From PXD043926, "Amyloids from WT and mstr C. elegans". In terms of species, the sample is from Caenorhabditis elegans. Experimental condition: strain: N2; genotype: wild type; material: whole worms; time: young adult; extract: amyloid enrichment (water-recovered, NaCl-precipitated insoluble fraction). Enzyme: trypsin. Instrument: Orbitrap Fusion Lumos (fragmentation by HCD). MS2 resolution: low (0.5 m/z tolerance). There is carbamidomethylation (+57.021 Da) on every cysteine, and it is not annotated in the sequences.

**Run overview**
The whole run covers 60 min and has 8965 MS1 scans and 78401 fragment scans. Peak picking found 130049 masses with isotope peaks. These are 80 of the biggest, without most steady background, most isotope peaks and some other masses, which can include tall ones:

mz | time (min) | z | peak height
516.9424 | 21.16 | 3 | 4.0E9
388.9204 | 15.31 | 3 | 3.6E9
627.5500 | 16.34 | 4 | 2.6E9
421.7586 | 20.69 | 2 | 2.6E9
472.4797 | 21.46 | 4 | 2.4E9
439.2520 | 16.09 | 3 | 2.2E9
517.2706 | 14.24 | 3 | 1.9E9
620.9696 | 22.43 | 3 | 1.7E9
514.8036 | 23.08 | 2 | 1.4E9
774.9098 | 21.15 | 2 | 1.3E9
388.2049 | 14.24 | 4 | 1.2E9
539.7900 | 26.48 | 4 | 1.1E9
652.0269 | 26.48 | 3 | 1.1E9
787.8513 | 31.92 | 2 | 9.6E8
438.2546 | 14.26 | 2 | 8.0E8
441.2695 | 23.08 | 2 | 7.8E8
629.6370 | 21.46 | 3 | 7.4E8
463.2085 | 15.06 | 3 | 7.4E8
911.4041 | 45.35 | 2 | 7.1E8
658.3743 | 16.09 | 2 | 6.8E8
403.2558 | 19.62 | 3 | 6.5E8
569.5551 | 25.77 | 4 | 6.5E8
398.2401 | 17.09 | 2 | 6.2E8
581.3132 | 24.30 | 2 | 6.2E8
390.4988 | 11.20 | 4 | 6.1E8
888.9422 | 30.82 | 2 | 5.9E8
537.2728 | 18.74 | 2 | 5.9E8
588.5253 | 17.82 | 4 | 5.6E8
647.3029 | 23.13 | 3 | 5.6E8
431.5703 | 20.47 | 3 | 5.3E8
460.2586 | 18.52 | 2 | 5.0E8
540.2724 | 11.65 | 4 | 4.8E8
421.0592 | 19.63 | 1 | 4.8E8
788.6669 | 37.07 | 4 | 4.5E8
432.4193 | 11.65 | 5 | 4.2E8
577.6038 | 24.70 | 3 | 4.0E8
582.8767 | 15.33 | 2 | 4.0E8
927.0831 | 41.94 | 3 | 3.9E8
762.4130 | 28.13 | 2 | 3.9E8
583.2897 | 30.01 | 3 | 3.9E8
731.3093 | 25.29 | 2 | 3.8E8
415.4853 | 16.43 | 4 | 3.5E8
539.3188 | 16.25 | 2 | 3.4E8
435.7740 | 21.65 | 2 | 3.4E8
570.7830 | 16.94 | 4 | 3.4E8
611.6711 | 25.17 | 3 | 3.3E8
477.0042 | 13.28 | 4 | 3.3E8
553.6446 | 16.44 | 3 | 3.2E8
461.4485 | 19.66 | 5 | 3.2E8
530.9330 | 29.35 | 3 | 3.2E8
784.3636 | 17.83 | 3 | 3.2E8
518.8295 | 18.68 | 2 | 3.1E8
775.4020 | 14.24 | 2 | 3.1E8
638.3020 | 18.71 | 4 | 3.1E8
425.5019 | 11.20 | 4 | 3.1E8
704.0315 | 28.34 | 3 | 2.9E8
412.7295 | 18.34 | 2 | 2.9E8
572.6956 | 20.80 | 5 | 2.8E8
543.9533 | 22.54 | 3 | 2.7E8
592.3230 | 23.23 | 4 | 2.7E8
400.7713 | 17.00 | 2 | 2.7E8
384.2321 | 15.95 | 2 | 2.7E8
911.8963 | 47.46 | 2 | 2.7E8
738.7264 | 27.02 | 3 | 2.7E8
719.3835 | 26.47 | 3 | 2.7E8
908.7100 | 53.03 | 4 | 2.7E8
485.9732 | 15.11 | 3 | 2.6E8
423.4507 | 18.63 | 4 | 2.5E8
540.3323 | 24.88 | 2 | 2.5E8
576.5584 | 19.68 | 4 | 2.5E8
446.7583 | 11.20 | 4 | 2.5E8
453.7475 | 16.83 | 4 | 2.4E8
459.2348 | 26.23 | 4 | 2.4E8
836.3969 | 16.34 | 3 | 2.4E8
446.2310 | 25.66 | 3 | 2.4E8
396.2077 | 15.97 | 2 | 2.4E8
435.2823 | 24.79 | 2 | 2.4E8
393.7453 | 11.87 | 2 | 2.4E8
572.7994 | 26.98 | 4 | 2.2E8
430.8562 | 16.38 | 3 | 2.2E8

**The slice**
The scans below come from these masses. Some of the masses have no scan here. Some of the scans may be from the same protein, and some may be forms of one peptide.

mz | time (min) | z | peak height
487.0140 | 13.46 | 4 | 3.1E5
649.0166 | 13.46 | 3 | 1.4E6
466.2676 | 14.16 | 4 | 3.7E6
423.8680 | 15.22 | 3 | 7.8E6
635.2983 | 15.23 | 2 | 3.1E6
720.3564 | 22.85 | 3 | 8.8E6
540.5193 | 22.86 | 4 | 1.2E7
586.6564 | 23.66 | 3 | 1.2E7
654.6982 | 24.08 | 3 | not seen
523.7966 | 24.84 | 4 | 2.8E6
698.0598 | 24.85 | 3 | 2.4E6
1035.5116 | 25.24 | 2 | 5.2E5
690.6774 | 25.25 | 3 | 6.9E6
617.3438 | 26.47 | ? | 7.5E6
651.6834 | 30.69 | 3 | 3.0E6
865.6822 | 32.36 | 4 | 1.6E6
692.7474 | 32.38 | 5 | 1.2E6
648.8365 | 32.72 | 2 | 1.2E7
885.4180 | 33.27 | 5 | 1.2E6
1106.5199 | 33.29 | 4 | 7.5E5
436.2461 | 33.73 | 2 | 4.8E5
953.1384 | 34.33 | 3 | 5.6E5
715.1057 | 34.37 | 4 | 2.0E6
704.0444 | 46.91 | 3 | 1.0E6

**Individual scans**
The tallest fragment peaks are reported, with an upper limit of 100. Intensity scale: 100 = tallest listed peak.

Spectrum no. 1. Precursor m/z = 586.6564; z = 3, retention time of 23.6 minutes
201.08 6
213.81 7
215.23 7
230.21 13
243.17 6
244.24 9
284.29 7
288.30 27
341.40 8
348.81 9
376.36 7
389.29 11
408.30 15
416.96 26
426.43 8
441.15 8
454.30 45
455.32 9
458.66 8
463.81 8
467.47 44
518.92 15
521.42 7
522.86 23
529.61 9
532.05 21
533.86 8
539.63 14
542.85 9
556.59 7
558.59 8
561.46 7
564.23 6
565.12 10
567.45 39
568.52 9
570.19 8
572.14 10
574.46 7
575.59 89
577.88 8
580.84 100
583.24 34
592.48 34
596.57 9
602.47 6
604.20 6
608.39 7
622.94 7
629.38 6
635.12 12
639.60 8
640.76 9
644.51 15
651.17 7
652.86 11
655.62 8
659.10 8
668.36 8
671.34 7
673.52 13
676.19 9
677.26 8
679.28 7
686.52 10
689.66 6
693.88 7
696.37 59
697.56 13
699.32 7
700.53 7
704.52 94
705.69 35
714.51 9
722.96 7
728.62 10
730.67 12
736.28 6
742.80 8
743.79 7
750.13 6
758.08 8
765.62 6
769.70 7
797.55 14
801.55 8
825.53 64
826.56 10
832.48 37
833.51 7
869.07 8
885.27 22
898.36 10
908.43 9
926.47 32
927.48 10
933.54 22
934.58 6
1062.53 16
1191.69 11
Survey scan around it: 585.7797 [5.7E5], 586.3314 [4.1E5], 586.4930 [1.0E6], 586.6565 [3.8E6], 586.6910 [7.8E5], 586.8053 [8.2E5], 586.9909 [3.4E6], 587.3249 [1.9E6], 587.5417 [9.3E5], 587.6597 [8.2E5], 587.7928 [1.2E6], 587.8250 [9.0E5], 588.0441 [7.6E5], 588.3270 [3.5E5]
Candidate: RSPILEETKEWTLR, almost certain, 99%
Labelled peaks:
- 244.24: b2
- 284.29: b5(2+)
- 288.30: y2
- 341.40: b3
- 348.81: b6(2+)
- 389.29: y3
- 416.96: y6(2+)
- 454.30: b4
- 455.32: b4+i
- 463.81: b8(2+)
- 467.47: y7(2+)
- 518.92: b9-H2O(2+)
- 532.05: y8(2+)
- 567.45: b5
- 568.52: b5+i
- 575.59: y4
- 580.84: parent-H2O(3+)
- 592.48: b10(2+)
- 596.57: y9(2+)
- 652.86: y10(2+)
- 696.37: b6
- 697.56: b6+i
- 704.52: y5
- 705.69: y5+i
- 758.08: y12(2+)
- 801.55: y13(2+)
- 825.53: b7
- 826.56: b7+i
- 832.48: y6
- 833.51: y6+i
- 926.47: b8
- 927.48: b8+i
- 933.54: y7
- 934.58: y7+i
- 1062.53: y8
- 1191.69: y9

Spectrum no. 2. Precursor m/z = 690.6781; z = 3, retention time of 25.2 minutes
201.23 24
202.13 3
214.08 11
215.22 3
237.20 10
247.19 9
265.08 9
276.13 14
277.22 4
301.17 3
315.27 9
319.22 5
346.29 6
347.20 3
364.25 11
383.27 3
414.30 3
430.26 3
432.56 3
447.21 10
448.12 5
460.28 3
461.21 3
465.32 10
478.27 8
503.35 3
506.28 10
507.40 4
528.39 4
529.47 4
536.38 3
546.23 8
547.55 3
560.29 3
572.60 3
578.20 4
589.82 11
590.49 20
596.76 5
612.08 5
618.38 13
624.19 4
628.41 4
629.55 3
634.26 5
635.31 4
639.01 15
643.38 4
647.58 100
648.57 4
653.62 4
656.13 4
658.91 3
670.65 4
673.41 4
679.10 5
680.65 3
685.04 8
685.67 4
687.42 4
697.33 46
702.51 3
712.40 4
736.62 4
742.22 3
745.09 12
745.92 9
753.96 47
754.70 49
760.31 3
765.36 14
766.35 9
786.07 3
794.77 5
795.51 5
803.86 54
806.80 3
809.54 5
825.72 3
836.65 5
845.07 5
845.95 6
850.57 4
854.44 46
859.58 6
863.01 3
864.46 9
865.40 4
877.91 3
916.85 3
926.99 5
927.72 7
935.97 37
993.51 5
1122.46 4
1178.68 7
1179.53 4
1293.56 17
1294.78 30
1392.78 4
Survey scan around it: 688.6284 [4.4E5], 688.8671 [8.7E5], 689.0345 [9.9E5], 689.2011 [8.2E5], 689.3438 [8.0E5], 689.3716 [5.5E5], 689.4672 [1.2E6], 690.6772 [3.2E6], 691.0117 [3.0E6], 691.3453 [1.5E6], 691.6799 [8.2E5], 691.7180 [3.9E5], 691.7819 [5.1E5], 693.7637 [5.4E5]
Candidate: SLYTVNVN[Deamidated]GQEVMKTETR, about even, 45% / SLYTVNVNGQ[Deamidated]EVMKTETR, about even, 40%
Too few site-determining ions to place the modification firmly.
Labelled peaks, taking the likeliest candidate:
- 201.23: b2
- 276.13: y2
- 364.25: b3
- 447.21: b4-H2O
- 465.32: b4
- 506.28: y4
- 507.40: y4+i
- 589.82: y10(2+)
- 634.26: y5
- 647.58: y11(2+)
- 697.33: y12(2+)
- 745.09: y13-H2O(2+)
- 753.96: y13(2+)
- 765.36: y6
- 803.86: y14(2+)
- 864.46: y7
- 865.40: y7+i
- 993.51: y8
- 1178.68: y10
- 1179.53: y10+i
- 1293.56: y11
- 1392.78: y12

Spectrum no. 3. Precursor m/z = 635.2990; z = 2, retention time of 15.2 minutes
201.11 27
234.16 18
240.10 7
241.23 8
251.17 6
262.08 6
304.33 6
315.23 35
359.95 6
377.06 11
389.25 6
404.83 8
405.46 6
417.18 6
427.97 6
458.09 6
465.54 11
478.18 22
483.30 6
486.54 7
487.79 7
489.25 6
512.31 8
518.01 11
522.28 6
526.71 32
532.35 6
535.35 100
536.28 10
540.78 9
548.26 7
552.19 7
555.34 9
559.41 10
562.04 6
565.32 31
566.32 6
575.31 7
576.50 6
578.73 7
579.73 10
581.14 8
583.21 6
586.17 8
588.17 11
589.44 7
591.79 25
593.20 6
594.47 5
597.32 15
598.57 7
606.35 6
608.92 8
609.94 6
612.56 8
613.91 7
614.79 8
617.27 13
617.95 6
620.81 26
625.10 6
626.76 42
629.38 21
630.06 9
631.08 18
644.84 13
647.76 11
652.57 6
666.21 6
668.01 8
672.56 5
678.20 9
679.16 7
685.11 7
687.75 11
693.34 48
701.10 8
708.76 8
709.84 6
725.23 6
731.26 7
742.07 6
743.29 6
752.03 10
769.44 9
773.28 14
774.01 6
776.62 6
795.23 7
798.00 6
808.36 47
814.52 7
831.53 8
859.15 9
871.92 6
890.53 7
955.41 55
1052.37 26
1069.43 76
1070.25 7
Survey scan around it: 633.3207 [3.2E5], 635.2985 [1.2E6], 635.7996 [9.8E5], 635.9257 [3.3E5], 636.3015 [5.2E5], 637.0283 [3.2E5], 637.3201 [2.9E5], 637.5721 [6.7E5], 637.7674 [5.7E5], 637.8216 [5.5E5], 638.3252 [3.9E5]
Candidate: SINFDKCTER, almost certain, 99%
Labelled peaks:
- 201.11: b2
- 315.23: b3
- 404.83: y6(2+)
- 478.18: y7(2+)
- 535.35: y8(2+)
- 565.32: y4
- 566.32: y4+i
- 591.79: y9(2+)
- 626.76: parent-H2O(2+)
- 693.34: y5
- 808.36: y6
- 955.41: y7
- 1069.43: y8
- 1070.25: y8+i

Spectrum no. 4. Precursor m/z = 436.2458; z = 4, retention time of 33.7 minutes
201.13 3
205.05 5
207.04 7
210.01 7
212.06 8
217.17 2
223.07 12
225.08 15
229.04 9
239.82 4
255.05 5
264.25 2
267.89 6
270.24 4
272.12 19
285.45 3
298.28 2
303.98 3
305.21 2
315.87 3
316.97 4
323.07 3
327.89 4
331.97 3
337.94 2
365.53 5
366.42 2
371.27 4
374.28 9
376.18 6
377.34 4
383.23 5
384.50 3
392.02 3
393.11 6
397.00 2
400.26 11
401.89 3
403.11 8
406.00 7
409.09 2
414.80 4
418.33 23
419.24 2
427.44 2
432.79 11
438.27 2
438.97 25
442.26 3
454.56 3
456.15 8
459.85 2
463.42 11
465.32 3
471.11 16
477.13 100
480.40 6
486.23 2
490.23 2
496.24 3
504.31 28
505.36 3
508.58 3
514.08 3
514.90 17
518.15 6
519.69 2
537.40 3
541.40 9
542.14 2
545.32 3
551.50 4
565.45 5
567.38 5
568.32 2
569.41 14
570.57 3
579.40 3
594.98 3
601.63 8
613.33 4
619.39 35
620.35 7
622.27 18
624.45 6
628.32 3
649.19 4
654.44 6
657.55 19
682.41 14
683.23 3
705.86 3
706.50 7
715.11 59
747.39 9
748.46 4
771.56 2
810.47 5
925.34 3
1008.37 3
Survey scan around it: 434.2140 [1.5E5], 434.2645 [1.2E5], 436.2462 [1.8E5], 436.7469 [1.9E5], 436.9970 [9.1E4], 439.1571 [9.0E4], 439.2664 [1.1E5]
Candidate: EAIDALRLLKDTMPR, highly likely, 95%
Labelled peaks:
- 201.13: b2
- 272.12: y2
- 374.28: y6(2+)
- 432.79: b8-H2O(2+) or y11-H2O(3+)
- 438.97: y11(3+)
- 477.13: y12(3+)
- 504.31: y4
- 505.36: y4+i
- 514.90: y13(3+)
- 613.33: b6
- 619.39: y5
- 620.35: y5+i
- 622.27: y10(2+)
- 657.55: y11(2+)
- 715.11: y12(2+)
- 747.39: y6
- 748.46: y6+i

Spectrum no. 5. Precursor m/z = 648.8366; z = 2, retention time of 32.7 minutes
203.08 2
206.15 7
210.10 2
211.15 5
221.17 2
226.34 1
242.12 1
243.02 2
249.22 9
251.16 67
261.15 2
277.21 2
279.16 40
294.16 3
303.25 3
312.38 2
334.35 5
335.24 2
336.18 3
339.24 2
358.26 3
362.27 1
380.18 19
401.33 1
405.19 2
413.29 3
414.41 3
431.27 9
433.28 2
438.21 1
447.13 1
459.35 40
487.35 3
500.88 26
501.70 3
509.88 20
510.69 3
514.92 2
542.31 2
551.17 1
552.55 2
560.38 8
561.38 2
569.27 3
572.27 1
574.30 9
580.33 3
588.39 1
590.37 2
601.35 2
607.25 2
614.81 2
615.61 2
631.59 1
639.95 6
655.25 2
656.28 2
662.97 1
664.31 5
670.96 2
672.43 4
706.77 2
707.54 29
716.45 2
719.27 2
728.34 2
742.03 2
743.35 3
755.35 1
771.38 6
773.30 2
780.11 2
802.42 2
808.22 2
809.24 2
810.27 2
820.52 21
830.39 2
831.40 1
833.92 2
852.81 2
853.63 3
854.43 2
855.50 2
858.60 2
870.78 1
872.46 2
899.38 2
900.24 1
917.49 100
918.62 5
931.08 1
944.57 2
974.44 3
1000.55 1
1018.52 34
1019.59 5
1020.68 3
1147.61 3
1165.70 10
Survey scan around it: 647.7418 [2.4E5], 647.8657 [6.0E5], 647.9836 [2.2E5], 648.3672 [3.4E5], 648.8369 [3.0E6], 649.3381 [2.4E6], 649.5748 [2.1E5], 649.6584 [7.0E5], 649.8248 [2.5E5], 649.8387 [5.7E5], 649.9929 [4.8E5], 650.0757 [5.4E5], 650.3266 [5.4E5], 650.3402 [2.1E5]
Candidate: MFTPLFEQGVK, almost certain, 99%
Labelled peaks:
- 251.16: a2
- 261.15: b2-H2O
- 279.16: b2
- 303.25: y3
- 380.18: b3
- 413.29: y4-H2O
- 431.27: y4
- 459.35: y8(2+)
- 500.88: y9-H2O(2+)
- 509.88: y9(2+)
- 560.38: y5
- 561.38: y5+i
- 574.30: y10-H2O(2+)
- 590.37: b5
- 639.95: parent-H2O(2+)
- 707.54: y6
- 820.52: y7
- 917.49: y8
- 918.62: y8+i
- 1018.52: y9
- 1019.59: y9+i
- 1147.61: y10-H2O
- 1165.70: y10

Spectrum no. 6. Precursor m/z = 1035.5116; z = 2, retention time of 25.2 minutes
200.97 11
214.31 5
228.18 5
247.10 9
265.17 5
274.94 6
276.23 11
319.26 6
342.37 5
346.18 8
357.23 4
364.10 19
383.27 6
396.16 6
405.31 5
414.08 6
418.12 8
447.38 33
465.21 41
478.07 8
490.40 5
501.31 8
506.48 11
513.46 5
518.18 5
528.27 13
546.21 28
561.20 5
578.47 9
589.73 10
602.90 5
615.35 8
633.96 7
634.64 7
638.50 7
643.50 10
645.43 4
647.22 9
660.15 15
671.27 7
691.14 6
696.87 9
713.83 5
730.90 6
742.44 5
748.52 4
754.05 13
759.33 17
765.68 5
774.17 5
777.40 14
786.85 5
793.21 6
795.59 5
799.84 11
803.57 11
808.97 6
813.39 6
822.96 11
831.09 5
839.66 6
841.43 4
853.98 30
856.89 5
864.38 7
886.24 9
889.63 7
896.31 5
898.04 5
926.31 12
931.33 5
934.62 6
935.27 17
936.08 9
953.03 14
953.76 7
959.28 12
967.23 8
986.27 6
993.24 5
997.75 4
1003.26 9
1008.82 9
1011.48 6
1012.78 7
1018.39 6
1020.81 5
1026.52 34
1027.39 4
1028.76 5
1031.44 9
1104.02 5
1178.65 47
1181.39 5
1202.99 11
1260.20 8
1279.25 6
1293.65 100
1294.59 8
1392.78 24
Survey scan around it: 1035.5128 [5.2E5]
Candidate: SLYTVNVN[Deamidated]GQEVMKTETR, almost certain, 99%
Labelled peaks:
- 200.97: b2
- 276.23: y2
- 346.18: b3-H2O
- 364.10: b3
- 405.31: y3
- 447.38: b4-H2O
- 465.21: b4
- 506.48: y4
- 546.21: b5-H2O
- 589.73: y10(2+)
- 647.22: y11(2+)
- 696.87: y12(2+)
- 754.05: y13(2+)
- 759.33: b7-H2O
- 777.40: b7
- 803.57: y14(2+)
- 853.98: y15(2+)
- 1026.52: parent-H2O(2+)
- 1178.65: y10
- 1293.65: y11
- 1294.59: y11+i
- 1392.78: y12

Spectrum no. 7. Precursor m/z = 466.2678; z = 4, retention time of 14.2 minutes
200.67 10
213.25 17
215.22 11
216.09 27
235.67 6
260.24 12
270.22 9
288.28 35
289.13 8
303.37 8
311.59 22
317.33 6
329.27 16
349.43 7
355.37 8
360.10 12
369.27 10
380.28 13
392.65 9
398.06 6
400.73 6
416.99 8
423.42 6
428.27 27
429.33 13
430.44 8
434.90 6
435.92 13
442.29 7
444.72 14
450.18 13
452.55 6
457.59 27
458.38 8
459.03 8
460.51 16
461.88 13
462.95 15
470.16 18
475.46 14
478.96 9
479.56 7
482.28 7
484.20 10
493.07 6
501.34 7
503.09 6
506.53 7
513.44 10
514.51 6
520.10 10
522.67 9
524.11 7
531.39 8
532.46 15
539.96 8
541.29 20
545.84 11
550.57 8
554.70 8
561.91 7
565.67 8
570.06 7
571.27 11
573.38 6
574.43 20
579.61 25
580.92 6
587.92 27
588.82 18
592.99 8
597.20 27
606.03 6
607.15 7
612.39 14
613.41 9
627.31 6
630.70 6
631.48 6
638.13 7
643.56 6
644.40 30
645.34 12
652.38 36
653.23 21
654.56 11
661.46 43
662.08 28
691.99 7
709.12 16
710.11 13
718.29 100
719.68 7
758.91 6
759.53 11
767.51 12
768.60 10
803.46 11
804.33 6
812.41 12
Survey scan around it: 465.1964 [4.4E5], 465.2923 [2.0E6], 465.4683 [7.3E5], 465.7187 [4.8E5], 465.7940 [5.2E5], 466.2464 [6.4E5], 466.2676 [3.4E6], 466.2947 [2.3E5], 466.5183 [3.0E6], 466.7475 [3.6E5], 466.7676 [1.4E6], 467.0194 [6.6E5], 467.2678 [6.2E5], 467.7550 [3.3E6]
Candidate: SKLVLEENHSIKSHIK, almost certain, 99%
Labelled peaks:
- 216.09: b2
- 260.24: y2
- 329.27: b3
- 428.27: b4
- 475.46: y8(2+)
- 484.20: y4
- 532.46: y9(2+)
- 541.29: b5
- 612.39: y5
- 652.38: b6-H2O or y11-H2O(2+)
- 661.46: y11(2+)
- 718.29: y12(2+)
- 767.51: y13(2+)
- 812.41: y7

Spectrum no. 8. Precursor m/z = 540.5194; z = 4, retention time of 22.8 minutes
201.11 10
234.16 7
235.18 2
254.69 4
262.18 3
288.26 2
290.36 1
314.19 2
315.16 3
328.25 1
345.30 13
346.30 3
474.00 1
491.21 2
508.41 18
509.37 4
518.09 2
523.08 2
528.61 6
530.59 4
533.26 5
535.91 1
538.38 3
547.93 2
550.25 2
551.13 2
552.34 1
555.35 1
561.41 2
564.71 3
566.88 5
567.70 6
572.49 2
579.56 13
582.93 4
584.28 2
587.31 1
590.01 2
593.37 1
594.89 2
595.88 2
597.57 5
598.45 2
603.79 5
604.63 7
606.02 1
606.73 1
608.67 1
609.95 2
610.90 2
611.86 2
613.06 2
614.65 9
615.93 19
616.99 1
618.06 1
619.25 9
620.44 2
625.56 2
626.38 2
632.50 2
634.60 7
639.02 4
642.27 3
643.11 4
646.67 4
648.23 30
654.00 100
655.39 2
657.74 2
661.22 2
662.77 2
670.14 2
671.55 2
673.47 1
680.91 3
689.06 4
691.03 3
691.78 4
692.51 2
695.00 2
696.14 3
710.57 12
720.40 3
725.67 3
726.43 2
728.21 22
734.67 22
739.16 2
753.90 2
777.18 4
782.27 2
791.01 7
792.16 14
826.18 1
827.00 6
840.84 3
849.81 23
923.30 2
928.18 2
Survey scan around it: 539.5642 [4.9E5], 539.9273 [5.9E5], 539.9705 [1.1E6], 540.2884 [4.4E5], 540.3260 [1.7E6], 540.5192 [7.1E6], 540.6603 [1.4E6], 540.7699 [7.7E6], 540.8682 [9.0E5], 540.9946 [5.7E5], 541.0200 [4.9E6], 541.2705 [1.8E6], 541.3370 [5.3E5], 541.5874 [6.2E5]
Against scan 3, the neutral mass is about 889.47 Da heavier. Recurring here: that scan's b2 and b3. Shifted by that mass, divided by the ion's charge: scan 3's y6(2+) to 849.81 (y14(2+) here).
Candidate: SINFDKCTERSEIAYGLR, almost certain, 99%
Labelled peaks:
- 201.11: b2
- 315.16: b3
- 345.30: y3
- 508.41: y4
- 509.37: y4+i
- 579.56: y5
- 597.57: y10(2+)
- 615.93: y15(3+)
- 648.23: y11(2+)
- 654.00: y16(3+)
- 692.51: y6
- 728.21: y12(2+)
- 734.67: b12(2+)
- 791.01: b13(2+)
- 792.16: y13(2+)
- 849.81: y14(2+)

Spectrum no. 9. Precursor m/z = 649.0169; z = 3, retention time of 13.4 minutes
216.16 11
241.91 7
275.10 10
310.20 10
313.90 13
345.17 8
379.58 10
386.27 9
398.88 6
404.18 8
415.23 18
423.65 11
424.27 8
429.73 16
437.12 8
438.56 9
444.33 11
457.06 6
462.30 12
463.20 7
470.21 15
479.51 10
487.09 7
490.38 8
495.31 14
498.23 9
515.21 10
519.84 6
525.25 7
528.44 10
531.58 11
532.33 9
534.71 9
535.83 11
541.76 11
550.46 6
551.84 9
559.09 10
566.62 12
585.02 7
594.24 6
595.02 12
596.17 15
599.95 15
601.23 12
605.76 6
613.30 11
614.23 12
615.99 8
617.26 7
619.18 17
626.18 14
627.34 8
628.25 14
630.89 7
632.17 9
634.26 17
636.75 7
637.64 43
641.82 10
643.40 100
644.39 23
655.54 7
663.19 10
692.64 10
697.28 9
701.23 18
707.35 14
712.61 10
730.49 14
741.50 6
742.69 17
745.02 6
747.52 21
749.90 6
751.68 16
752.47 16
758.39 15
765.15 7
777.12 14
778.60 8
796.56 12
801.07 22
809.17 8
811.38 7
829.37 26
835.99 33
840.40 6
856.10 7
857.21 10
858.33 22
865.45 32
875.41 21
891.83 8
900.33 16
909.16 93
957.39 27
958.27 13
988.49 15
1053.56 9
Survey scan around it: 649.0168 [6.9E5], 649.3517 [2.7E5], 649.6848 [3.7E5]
Candidate: KSEVTVNAQLQQSKEQK, almost certain, 99%
Labelled peaks:
- 216.16: b2
- 275.10: y2
- 345.17: b3
- 404.18: y3
- 415.23: b8(2+)
- 515.21: y4-NH3
- 535.83: b10(2+)
- 594.24: y10(2+)
- 599.95: b11(2+)
- 601.23: y5-H2O
- 707.35: b13(2+)
- 758.39: b7
- 801.07: y14(2+)
- 811.38: b8-H2O
- 829.37: b8
- 835.99: b15(2+)
- 865.45: y15(2+)
- 875.41: y7
- 909.16: y16(2+)
- 957.39: b9
- 958.27: b9+i
- 988.49: y8

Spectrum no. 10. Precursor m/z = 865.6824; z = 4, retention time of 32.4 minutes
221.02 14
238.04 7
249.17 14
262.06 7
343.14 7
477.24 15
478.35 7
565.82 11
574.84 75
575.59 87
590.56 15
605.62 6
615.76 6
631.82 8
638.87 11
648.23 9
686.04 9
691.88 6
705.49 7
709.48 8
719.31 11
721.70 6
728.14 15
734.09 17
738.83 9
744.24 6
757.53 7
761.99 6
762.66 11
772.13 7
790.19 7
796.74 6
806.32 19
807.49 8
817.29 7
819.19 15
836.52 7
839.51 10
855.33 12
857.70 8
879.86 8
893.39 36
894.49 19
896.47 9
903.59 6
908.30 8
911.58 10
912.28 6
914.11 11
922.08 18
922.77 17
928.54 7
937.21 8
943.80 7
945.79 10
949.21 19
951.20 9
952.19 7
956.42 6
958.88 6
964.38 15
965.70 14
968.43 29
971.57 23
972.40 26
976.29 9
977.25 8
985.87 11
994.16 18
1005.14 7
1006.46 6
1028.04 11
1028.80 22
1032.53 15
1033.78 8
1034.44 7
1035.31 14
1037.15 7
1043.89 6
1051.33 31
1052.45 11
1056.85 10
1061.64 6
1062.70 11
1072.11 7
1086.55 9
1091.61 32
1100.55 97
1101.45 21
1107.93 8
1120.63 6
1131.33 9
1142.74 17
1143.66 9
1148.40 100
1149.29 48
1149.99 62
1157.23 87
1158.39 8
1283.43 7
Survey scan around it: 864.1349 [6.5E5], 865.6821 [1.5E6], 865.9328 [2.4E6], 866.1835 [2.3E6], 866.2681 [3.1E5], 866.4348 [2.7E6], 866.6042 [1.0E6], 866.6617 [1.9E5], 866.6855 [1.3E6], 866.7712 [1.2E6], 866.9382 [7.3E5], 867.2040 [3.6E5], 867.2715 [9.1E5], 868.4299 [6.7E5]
Candidate: TFEPKTDYHYKFDGLVLSGLPSASSELSQSR, almost certain, 99%
Labelled peaks:
- 221.02: a2
- 249.17: b2
- 262.06: y2
- 477.24: y4
- 574.84: y11(2+)
- 719.31: y6
- 806.32: y7
- 807.49: y7+i
- 819.19: b7
- 893.39: y8
- 922.08: b15(2+)
- 964.38: y9
- 971.57: b16(2+)
- 1028.04: b17(2+)
- 1034.44: y10-NH3
- 1051.33: y10
- 1052.45: y10+i
- 1131.33: y11-NH3
- 1148.40: y11
- 1149.29: y11+i

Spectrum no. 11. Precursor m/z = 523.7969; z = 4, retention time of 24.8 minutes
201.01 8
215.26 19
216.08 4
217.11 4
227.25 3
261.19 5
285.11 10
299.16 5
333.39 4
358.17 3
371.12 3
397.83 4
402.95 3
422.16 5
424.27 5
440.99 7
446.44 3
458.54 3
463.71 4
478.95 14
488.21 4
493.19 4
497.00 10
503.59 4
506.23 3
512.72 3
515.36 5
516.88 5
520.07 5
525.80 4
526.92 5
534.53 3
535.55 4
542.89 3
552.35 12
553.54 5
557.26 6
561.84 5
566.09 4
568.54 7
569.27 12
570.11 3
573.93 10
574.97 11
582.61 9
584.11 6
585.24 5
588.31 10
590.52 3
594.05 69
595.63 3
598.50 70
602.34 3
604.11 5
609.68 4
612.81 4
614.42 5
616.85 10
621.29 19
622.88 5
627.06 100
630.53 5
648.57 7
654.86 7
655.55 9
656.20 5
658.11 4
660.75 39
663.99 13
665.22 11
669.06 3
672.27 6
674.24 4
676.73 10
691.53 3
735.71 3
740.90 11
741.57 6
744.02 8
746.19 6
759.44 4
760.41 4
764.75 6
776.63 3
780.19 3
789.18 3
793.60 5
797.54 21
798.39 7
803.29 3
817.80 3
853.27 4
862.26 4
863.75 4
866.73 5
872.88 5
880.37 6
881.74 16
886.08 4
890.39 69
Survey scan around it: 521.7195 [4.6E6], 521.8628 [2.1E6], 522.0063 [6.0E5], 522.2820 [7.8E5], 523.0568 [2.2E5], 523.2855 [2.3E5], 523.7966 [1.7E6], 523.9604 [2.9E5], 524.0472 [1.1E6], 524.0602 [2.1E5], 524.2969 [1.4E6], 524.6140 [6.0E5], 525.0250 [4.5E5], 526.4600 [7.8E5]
Candidate: LTVGQLEKTELSQIKYNK, almost certain, 99%
Labelled peaks:
- 215.26: b2
- 261.19: y2
- 424.27: y3
- 552.35: y4
- 553.54: y4+i
- 574.97: y14(3+)
- 594.05: y15(3+)
- 627.06: y16(3+)
- 660.75: y17(3+)
- 676.73: y11(2+)
- 740.90: y12(2+)
- 797.54: y13(2+)
- 890.39: y15(2+)

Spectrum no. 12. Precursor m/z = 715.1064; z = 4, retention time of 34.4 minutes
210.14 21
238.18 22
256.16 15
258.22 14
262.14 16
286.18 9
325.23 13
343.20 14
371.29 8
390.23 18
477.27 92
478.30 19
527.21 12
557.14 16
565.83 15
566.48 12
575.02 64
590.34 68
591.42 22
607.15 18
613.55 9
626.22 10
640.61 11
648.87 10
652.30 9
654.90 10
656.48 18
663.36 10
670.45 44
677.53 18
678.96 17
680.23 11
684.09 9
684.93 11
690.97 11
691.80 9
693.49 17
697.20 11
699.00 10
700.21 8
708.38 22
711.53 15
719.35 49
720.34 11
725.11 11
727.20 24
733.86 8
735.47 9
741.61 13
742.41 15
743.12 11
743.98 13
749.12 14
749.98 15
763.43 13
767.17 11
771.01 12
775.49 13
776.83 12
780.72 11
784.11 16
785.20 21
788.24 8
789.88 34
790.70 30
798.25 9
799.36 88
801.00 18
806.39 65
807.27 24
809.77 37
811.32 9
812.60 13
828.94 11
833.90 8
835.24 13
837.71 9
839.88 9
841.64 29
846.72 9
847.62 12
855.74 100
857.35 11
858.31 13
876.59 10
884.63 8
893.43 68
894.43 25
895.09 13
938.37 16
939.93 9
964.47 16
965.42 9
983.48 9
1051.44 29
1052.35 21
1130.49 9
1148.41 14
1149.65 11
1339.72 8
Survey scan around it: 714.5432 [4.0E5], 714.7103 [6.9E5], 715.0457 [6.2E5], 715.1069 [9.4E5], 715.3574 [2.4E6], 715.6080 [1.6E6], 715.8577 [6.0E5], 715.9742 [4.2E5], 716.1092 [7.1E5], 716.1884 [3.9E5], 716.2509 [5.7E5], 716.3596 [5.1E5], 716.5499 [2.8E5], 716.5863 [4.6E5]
Compared with scan 10, the neutral mass is about 602.30 Da lighter. Recurring here: that scan's y4, y6, y7, y8, y9, y10, y11 and y11(2+). Shifted by that mass, divided by the ion's charge: that scan's b16(2+) to 670.45 (b11(2+) here).
Candidate: TDYHYKFDGLVLSGLPSASSELSQSR, almost certain, 99%
Labelled peaks:
- 262.14: y2
- 390.23: y3
- 477.27: y4
- 575.02: y11(2+)
- 590.34: y5
- 591.42: y5+i
- 652.30: a5
- 670.45: b11(2+)
- 680.23: b5
- 719.35: y6
- 720.34: y6+i
- 789.88: b14-H2O(2+)
- 799.36: b14(2+)
- 806.39: y7
- 807.27: y7+i
- 809.77: y16(2+)
- 855.74: b15(2+)
- 893.43: y8
- 938.37: b7-NH3 or b17-H2O(2+)
- 964.47: y9
- 965.42: y9+i
- 1051.44: y10
- 1052.35: y10+i
- 1130.49: y11-H2O
- 1148.41: y11
- 1339.72: b11

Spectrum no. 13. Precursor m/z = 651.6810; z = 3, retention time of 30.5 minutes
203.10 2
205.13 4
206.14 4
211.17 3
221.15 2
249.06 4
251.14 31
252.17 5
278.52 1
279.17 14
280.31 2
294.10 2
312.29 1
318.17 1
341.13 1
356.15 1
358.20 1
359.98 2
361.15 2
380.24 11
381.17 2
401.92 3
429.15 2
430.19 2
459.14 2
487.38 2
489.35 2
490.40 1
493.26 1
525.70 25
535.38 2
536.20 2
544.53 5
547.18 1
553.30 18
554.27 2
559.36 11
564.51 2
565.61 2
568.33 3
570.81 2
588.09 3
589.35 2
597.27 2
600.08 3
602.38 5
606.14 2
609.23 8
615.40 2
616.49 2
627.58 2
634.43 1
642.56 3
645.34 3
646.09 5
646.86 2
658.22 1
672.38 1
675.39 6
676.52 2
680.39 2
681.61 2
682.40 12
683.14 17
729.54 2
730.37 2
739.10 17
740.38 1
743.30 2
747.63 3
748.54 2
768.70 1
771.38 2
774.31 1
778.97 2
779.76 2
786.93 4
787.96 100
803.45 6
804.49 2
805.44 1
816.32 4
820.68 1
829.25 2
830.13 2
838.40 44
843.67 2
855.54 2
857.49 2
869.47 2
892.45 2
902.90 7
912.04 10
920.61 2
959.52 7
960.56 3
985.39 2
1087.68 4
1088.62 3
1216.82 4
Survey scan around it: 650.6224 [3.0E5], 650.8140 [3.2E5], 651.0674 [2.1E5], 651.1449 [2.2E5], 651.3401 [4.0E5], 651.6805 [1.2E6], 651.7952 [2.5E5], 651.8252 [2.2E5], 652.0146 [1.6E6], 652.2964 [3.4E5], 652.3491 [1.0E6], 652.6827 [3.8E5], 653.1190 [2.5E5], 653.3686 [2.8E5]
Compared with scan 5, the neutral mass is about 656.36 Da heavier. Recurring here: that scan's b2 and b3. Shifted by that mass, divided by the ion's charge: scan 5's y3 to 959.52 (y9 here), y4 to 1087.68 (y10 here), y5 to 1216.82 (y11 here), y9(2+) to 838.40 (y15(2+) here).
Candidate: MFTPLFEQGVKSVQSVR, almost certain, 99%
Labelled peaks:
- 251.14: a2
- 279.17: b2
- 361.15: y3
- 380.24: b3
- 381.17: b3+i
- 489.35: y4
- 525.70: y14(3+)
- 535.38: y10-H2O(2+)
- 544.53: y10(2+)
- 553.30: y15-H2O(3+) or y15-NH3(3+)
- 559.36: y15(3+)
- 675.39: y6
- 676.52: y6+i
- 682.40: y12(2+)
- 739.10: y13(2+)
- 803.45: y7
- 804.49: y7+i
- 838.40: y15(2+)
- 959.52: y9
- 960.56: y9+i
- 1087.68: y10
- 1088.62: y10+i
- 1216.82: y11

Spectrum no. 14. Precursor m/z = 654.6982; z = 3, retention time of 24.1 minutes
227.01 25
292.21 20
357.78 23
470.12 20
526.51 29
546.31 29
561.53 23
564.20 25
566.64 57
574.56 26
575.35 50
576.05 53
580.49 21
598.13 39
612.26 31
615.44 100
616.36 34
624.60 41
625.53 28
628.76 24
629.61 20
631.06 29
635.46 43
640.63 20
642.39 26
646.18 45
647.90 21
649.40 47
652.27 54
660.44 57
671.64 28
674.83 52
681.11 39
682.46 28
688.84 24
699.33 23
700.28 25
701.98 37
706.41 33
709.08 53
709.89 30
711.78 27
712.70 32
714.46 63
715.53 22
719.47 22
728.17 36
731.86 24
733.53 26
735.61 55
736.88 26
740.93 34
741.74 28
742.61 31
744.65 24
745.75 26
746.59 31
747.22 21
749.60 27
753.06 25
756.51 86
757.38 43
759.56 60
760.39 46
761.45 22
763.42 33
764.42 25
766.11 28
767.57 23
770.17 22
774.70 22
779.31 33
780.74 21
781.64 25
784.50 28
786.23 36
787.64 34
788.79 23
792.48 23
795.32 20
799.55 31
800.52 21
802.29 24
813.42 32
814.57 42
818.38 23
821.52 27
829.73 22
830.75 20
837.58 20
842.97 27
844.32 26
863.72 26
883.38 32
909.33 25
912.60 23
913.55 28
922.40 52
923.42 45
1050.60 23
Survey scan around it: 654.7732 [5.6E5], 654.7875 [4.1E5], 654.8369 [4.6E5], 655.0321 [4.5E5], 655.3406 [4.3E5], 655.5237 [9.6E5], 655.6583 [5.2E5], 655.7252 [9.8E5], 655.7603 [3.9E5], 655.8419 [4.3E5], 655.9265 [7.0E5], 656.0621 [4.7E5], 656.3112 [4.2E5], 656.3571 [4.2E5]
Candidate: RNFEIVYKVVVPENQK, almost certain, 99%
Labelled peaks:
- 575.35: b9(2+)
- 615.44: y5
- 616.36: y5+i
- 642.39: b5-H2O
- 652.27: y11(2+)
- 660.44: b5
- 674.83: b11(2+)
- 714.46: y6
- 715.53: y6+i
- 759.56: b6
- 787.64: b13(2+)
- 813.42: y7
- 912.60: y8
- 922.40: b7
- 1050.60: b8

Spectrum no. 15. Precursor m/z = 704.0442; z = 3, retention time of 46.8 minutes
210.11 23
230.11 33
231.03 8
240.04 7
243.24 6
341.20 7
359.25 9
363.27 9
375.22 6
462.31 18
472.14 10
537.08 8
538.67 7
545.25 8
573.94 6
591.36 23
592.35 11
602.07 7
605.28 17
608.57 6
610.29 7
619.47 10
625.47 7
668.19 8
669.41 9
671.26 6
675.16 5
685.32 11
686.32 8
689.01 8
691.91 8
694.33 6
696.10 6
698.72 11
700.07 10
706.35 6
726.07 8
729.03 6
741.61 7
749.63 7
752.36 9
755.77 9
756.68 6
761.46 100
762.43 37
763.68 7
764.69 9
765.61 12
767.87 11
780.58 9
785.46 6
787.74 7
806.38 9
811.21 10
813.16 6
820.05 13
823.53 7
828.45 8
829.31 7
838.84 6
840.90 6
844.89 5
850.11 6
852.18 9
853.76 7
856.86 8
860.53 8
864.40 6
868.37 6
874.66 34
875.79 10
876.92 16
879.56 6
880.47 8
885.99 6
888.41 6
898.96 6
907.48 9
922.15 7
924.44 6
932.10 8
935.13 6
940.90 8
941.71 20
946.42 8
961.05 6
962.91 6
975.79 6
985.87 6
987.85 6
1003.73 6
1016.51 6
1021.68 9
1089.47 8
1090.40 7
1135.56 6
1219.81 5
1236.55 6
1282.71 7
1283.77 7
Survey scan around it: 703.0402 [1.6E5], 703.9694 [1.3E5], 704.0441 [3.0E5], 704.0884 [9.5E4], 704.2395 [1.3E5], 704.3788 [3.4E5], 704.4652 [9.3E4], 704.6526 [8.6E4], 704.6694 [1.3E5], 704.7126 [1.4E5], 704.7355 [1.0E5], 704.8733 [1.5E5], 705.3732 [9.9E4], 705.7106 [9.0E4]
Candidate: TQEIEKVFNFLGLEVSTR, almost certain, 99%
Labelled peaks:
- 230.11: b2
- 341.20: b3-H2O
- 359.25: b3
- 363.27: y3
- 462.31: y4
- 472.14: b4
- 545.25: b9(2+)
- 591.36: y5
- 592.35: y5+i
- 755.77: y13(2+)
- 761.46: y7
- 762.43: y7+i
- 811.21: y14-H2O(2+)
- 820.05: y14(2+)
- 828.45: b7
- 874.66: b15(2+) or y8
- 876.92: y15(2+)
- 1021.68: y9
- 1135.56: y10
- 1282.71: y11
- 1283.77: y11+i

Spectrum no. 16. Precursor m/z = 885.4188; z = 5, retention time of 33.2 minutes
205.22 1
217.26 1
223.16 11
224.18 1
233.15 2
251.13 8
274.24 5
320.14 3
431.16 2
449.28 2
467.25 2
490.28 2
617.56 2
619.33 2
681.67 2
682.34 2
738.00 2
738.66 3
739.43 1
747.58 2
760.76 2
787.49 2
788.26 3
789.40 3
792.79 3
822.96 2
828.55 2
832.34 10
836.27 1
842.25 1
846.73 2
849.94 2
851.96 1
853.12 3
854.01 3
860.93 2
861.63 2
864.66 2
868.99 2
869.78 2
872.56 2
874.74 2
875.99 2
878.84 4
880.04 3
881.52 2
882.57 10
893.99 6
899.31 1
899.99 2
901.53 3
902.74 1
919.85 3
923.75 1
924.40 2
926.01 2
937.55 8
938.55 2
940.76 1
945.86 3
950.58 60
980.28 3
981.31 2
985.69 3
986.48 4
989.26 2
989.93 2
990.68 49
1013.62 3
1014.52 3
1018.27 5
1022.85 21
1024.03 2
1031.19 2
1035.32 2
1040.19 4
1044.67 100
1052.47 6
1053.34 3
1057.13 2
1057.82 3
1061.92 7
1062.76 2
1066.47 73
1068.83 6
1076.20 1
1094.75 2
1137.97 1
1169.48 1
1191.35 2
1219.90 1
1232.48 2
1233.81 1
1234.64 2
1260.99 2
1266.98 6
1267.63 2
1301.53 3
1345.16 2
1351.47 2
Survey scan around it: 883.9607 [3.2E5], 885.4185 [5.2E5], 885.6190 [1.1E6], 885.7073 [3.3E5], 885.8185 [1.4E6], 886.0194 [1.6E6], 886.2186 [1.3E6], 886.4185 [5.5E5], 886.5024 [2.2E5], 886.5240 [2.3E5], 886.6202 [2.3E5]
Candidate: YSSECPECEKDTELIRPQTVYTYVLENEELKESEVR, almost certain, 99%
Labelled peaks:
- 223.16: a2
- 251.13: b2
- 274.24: y2
- 320.14: b3-H2O
- 619.33: y5
- 747.58: y6
- 787.49: y13(2+)
- 853.12: b7
- 990.68: b16-H2O(2+)

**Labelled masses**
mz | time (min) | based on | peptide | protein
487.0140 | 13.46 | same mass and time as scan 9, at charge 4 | KSEVTVNAQLQQSKEQK | vit-2 (or a close relative)
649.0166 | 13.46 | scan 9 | KSEVTVNAQLQQSKEQK | vit-2 (or a close relative)
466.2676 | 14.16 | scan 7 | SKLVLEENHSIKSHIK | vit-2
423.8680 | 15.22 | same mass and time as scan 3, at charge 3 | SINFDKCTER | vit-2 (or a close relative)
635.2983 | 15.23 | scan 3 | SINFDKCTER | vit-2 (or a close relative)
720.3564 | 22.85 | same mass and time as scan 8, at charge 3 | SINFDKCTERSEIAYGLR | vit-2 (or a close relative)
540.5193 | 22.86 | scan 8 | SINFDKCTERSEIAYGLR | vit-2 (or a close relative)
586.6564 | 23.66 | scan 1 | RSPILEETKEWTLR | vit-2 (or a close relative)
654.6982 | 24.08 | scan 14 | RNFEIVYKVVVPENQK | vit-2 (or a close relative)
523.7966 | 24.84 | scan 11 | LTVGQLEKTELSQIKYNK | vit-2 (or a close relative)
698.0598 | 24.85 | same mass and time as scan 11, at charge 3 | LTVGQLEKTELSQIKYNK | vit-2 (or a close relative)
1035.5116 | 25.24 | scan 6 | SLYTVNVN[Deamidated]GQEVMKTETR | vit-2 (or a close relative)
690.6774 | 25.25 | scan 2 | SLYTVNVN[Deamidated]GQEVMKTETR (site uncertain) | vit-2 (or a close relative)
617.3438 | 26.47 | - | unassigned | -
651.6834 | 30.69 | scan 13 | MFTPLFEQGVKSVQSVR | vit-2 (or a close relative)
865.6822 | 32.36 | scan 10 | TFEPKTDYHYKFDGLVLSGLPSASSELSQSR | vit-2
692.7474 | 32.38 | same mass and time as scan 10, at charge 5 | TFEPKTDYHYKFDGLVLSGLPSASSELSQSR | vit-2
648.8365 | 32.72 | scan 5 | MFTPLFEQGVK | vit-2 (or a close relative)
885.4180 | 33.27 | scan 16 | YSSECPECEKDTELIRPQTVYTYVLENEELKESEVR | vit-2
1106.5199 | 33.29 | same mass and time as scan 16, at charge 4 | YSSECPECEKDTELIRPQTVYTYVLENEELKESEVR | vit-2
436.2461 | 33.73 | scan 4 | EAIDALRLLKDTMPR | vit-2 (or a close relative)
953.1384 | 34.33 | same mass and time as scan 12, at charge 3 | TDYHYKFDGLVLSGLPSASSELSQSR | vit-2
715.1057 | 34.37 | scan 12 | TDYHYKFDGLVLSGLPSASSELSQSR | vit-2
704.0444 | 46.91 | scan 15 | TQEIEKVFNFLGLEVSTR | vit-2 (or a close relative)

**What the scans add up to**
- Scans 1, 2, 3, 4, 5, 6, 7, 8, 9, 10, 11, 12, 13, 14, 15 and 16: 15 peptides of Vitellogenin-2 (vit-2, P05690). These scans cover residues 23-53, 203-290, 543-557, 887-903, 918-933, 973-990, 1026-1043, 1115-1128 and 1166-1182 of its 1613 residues. 11 of the peptides could also come from a close relative.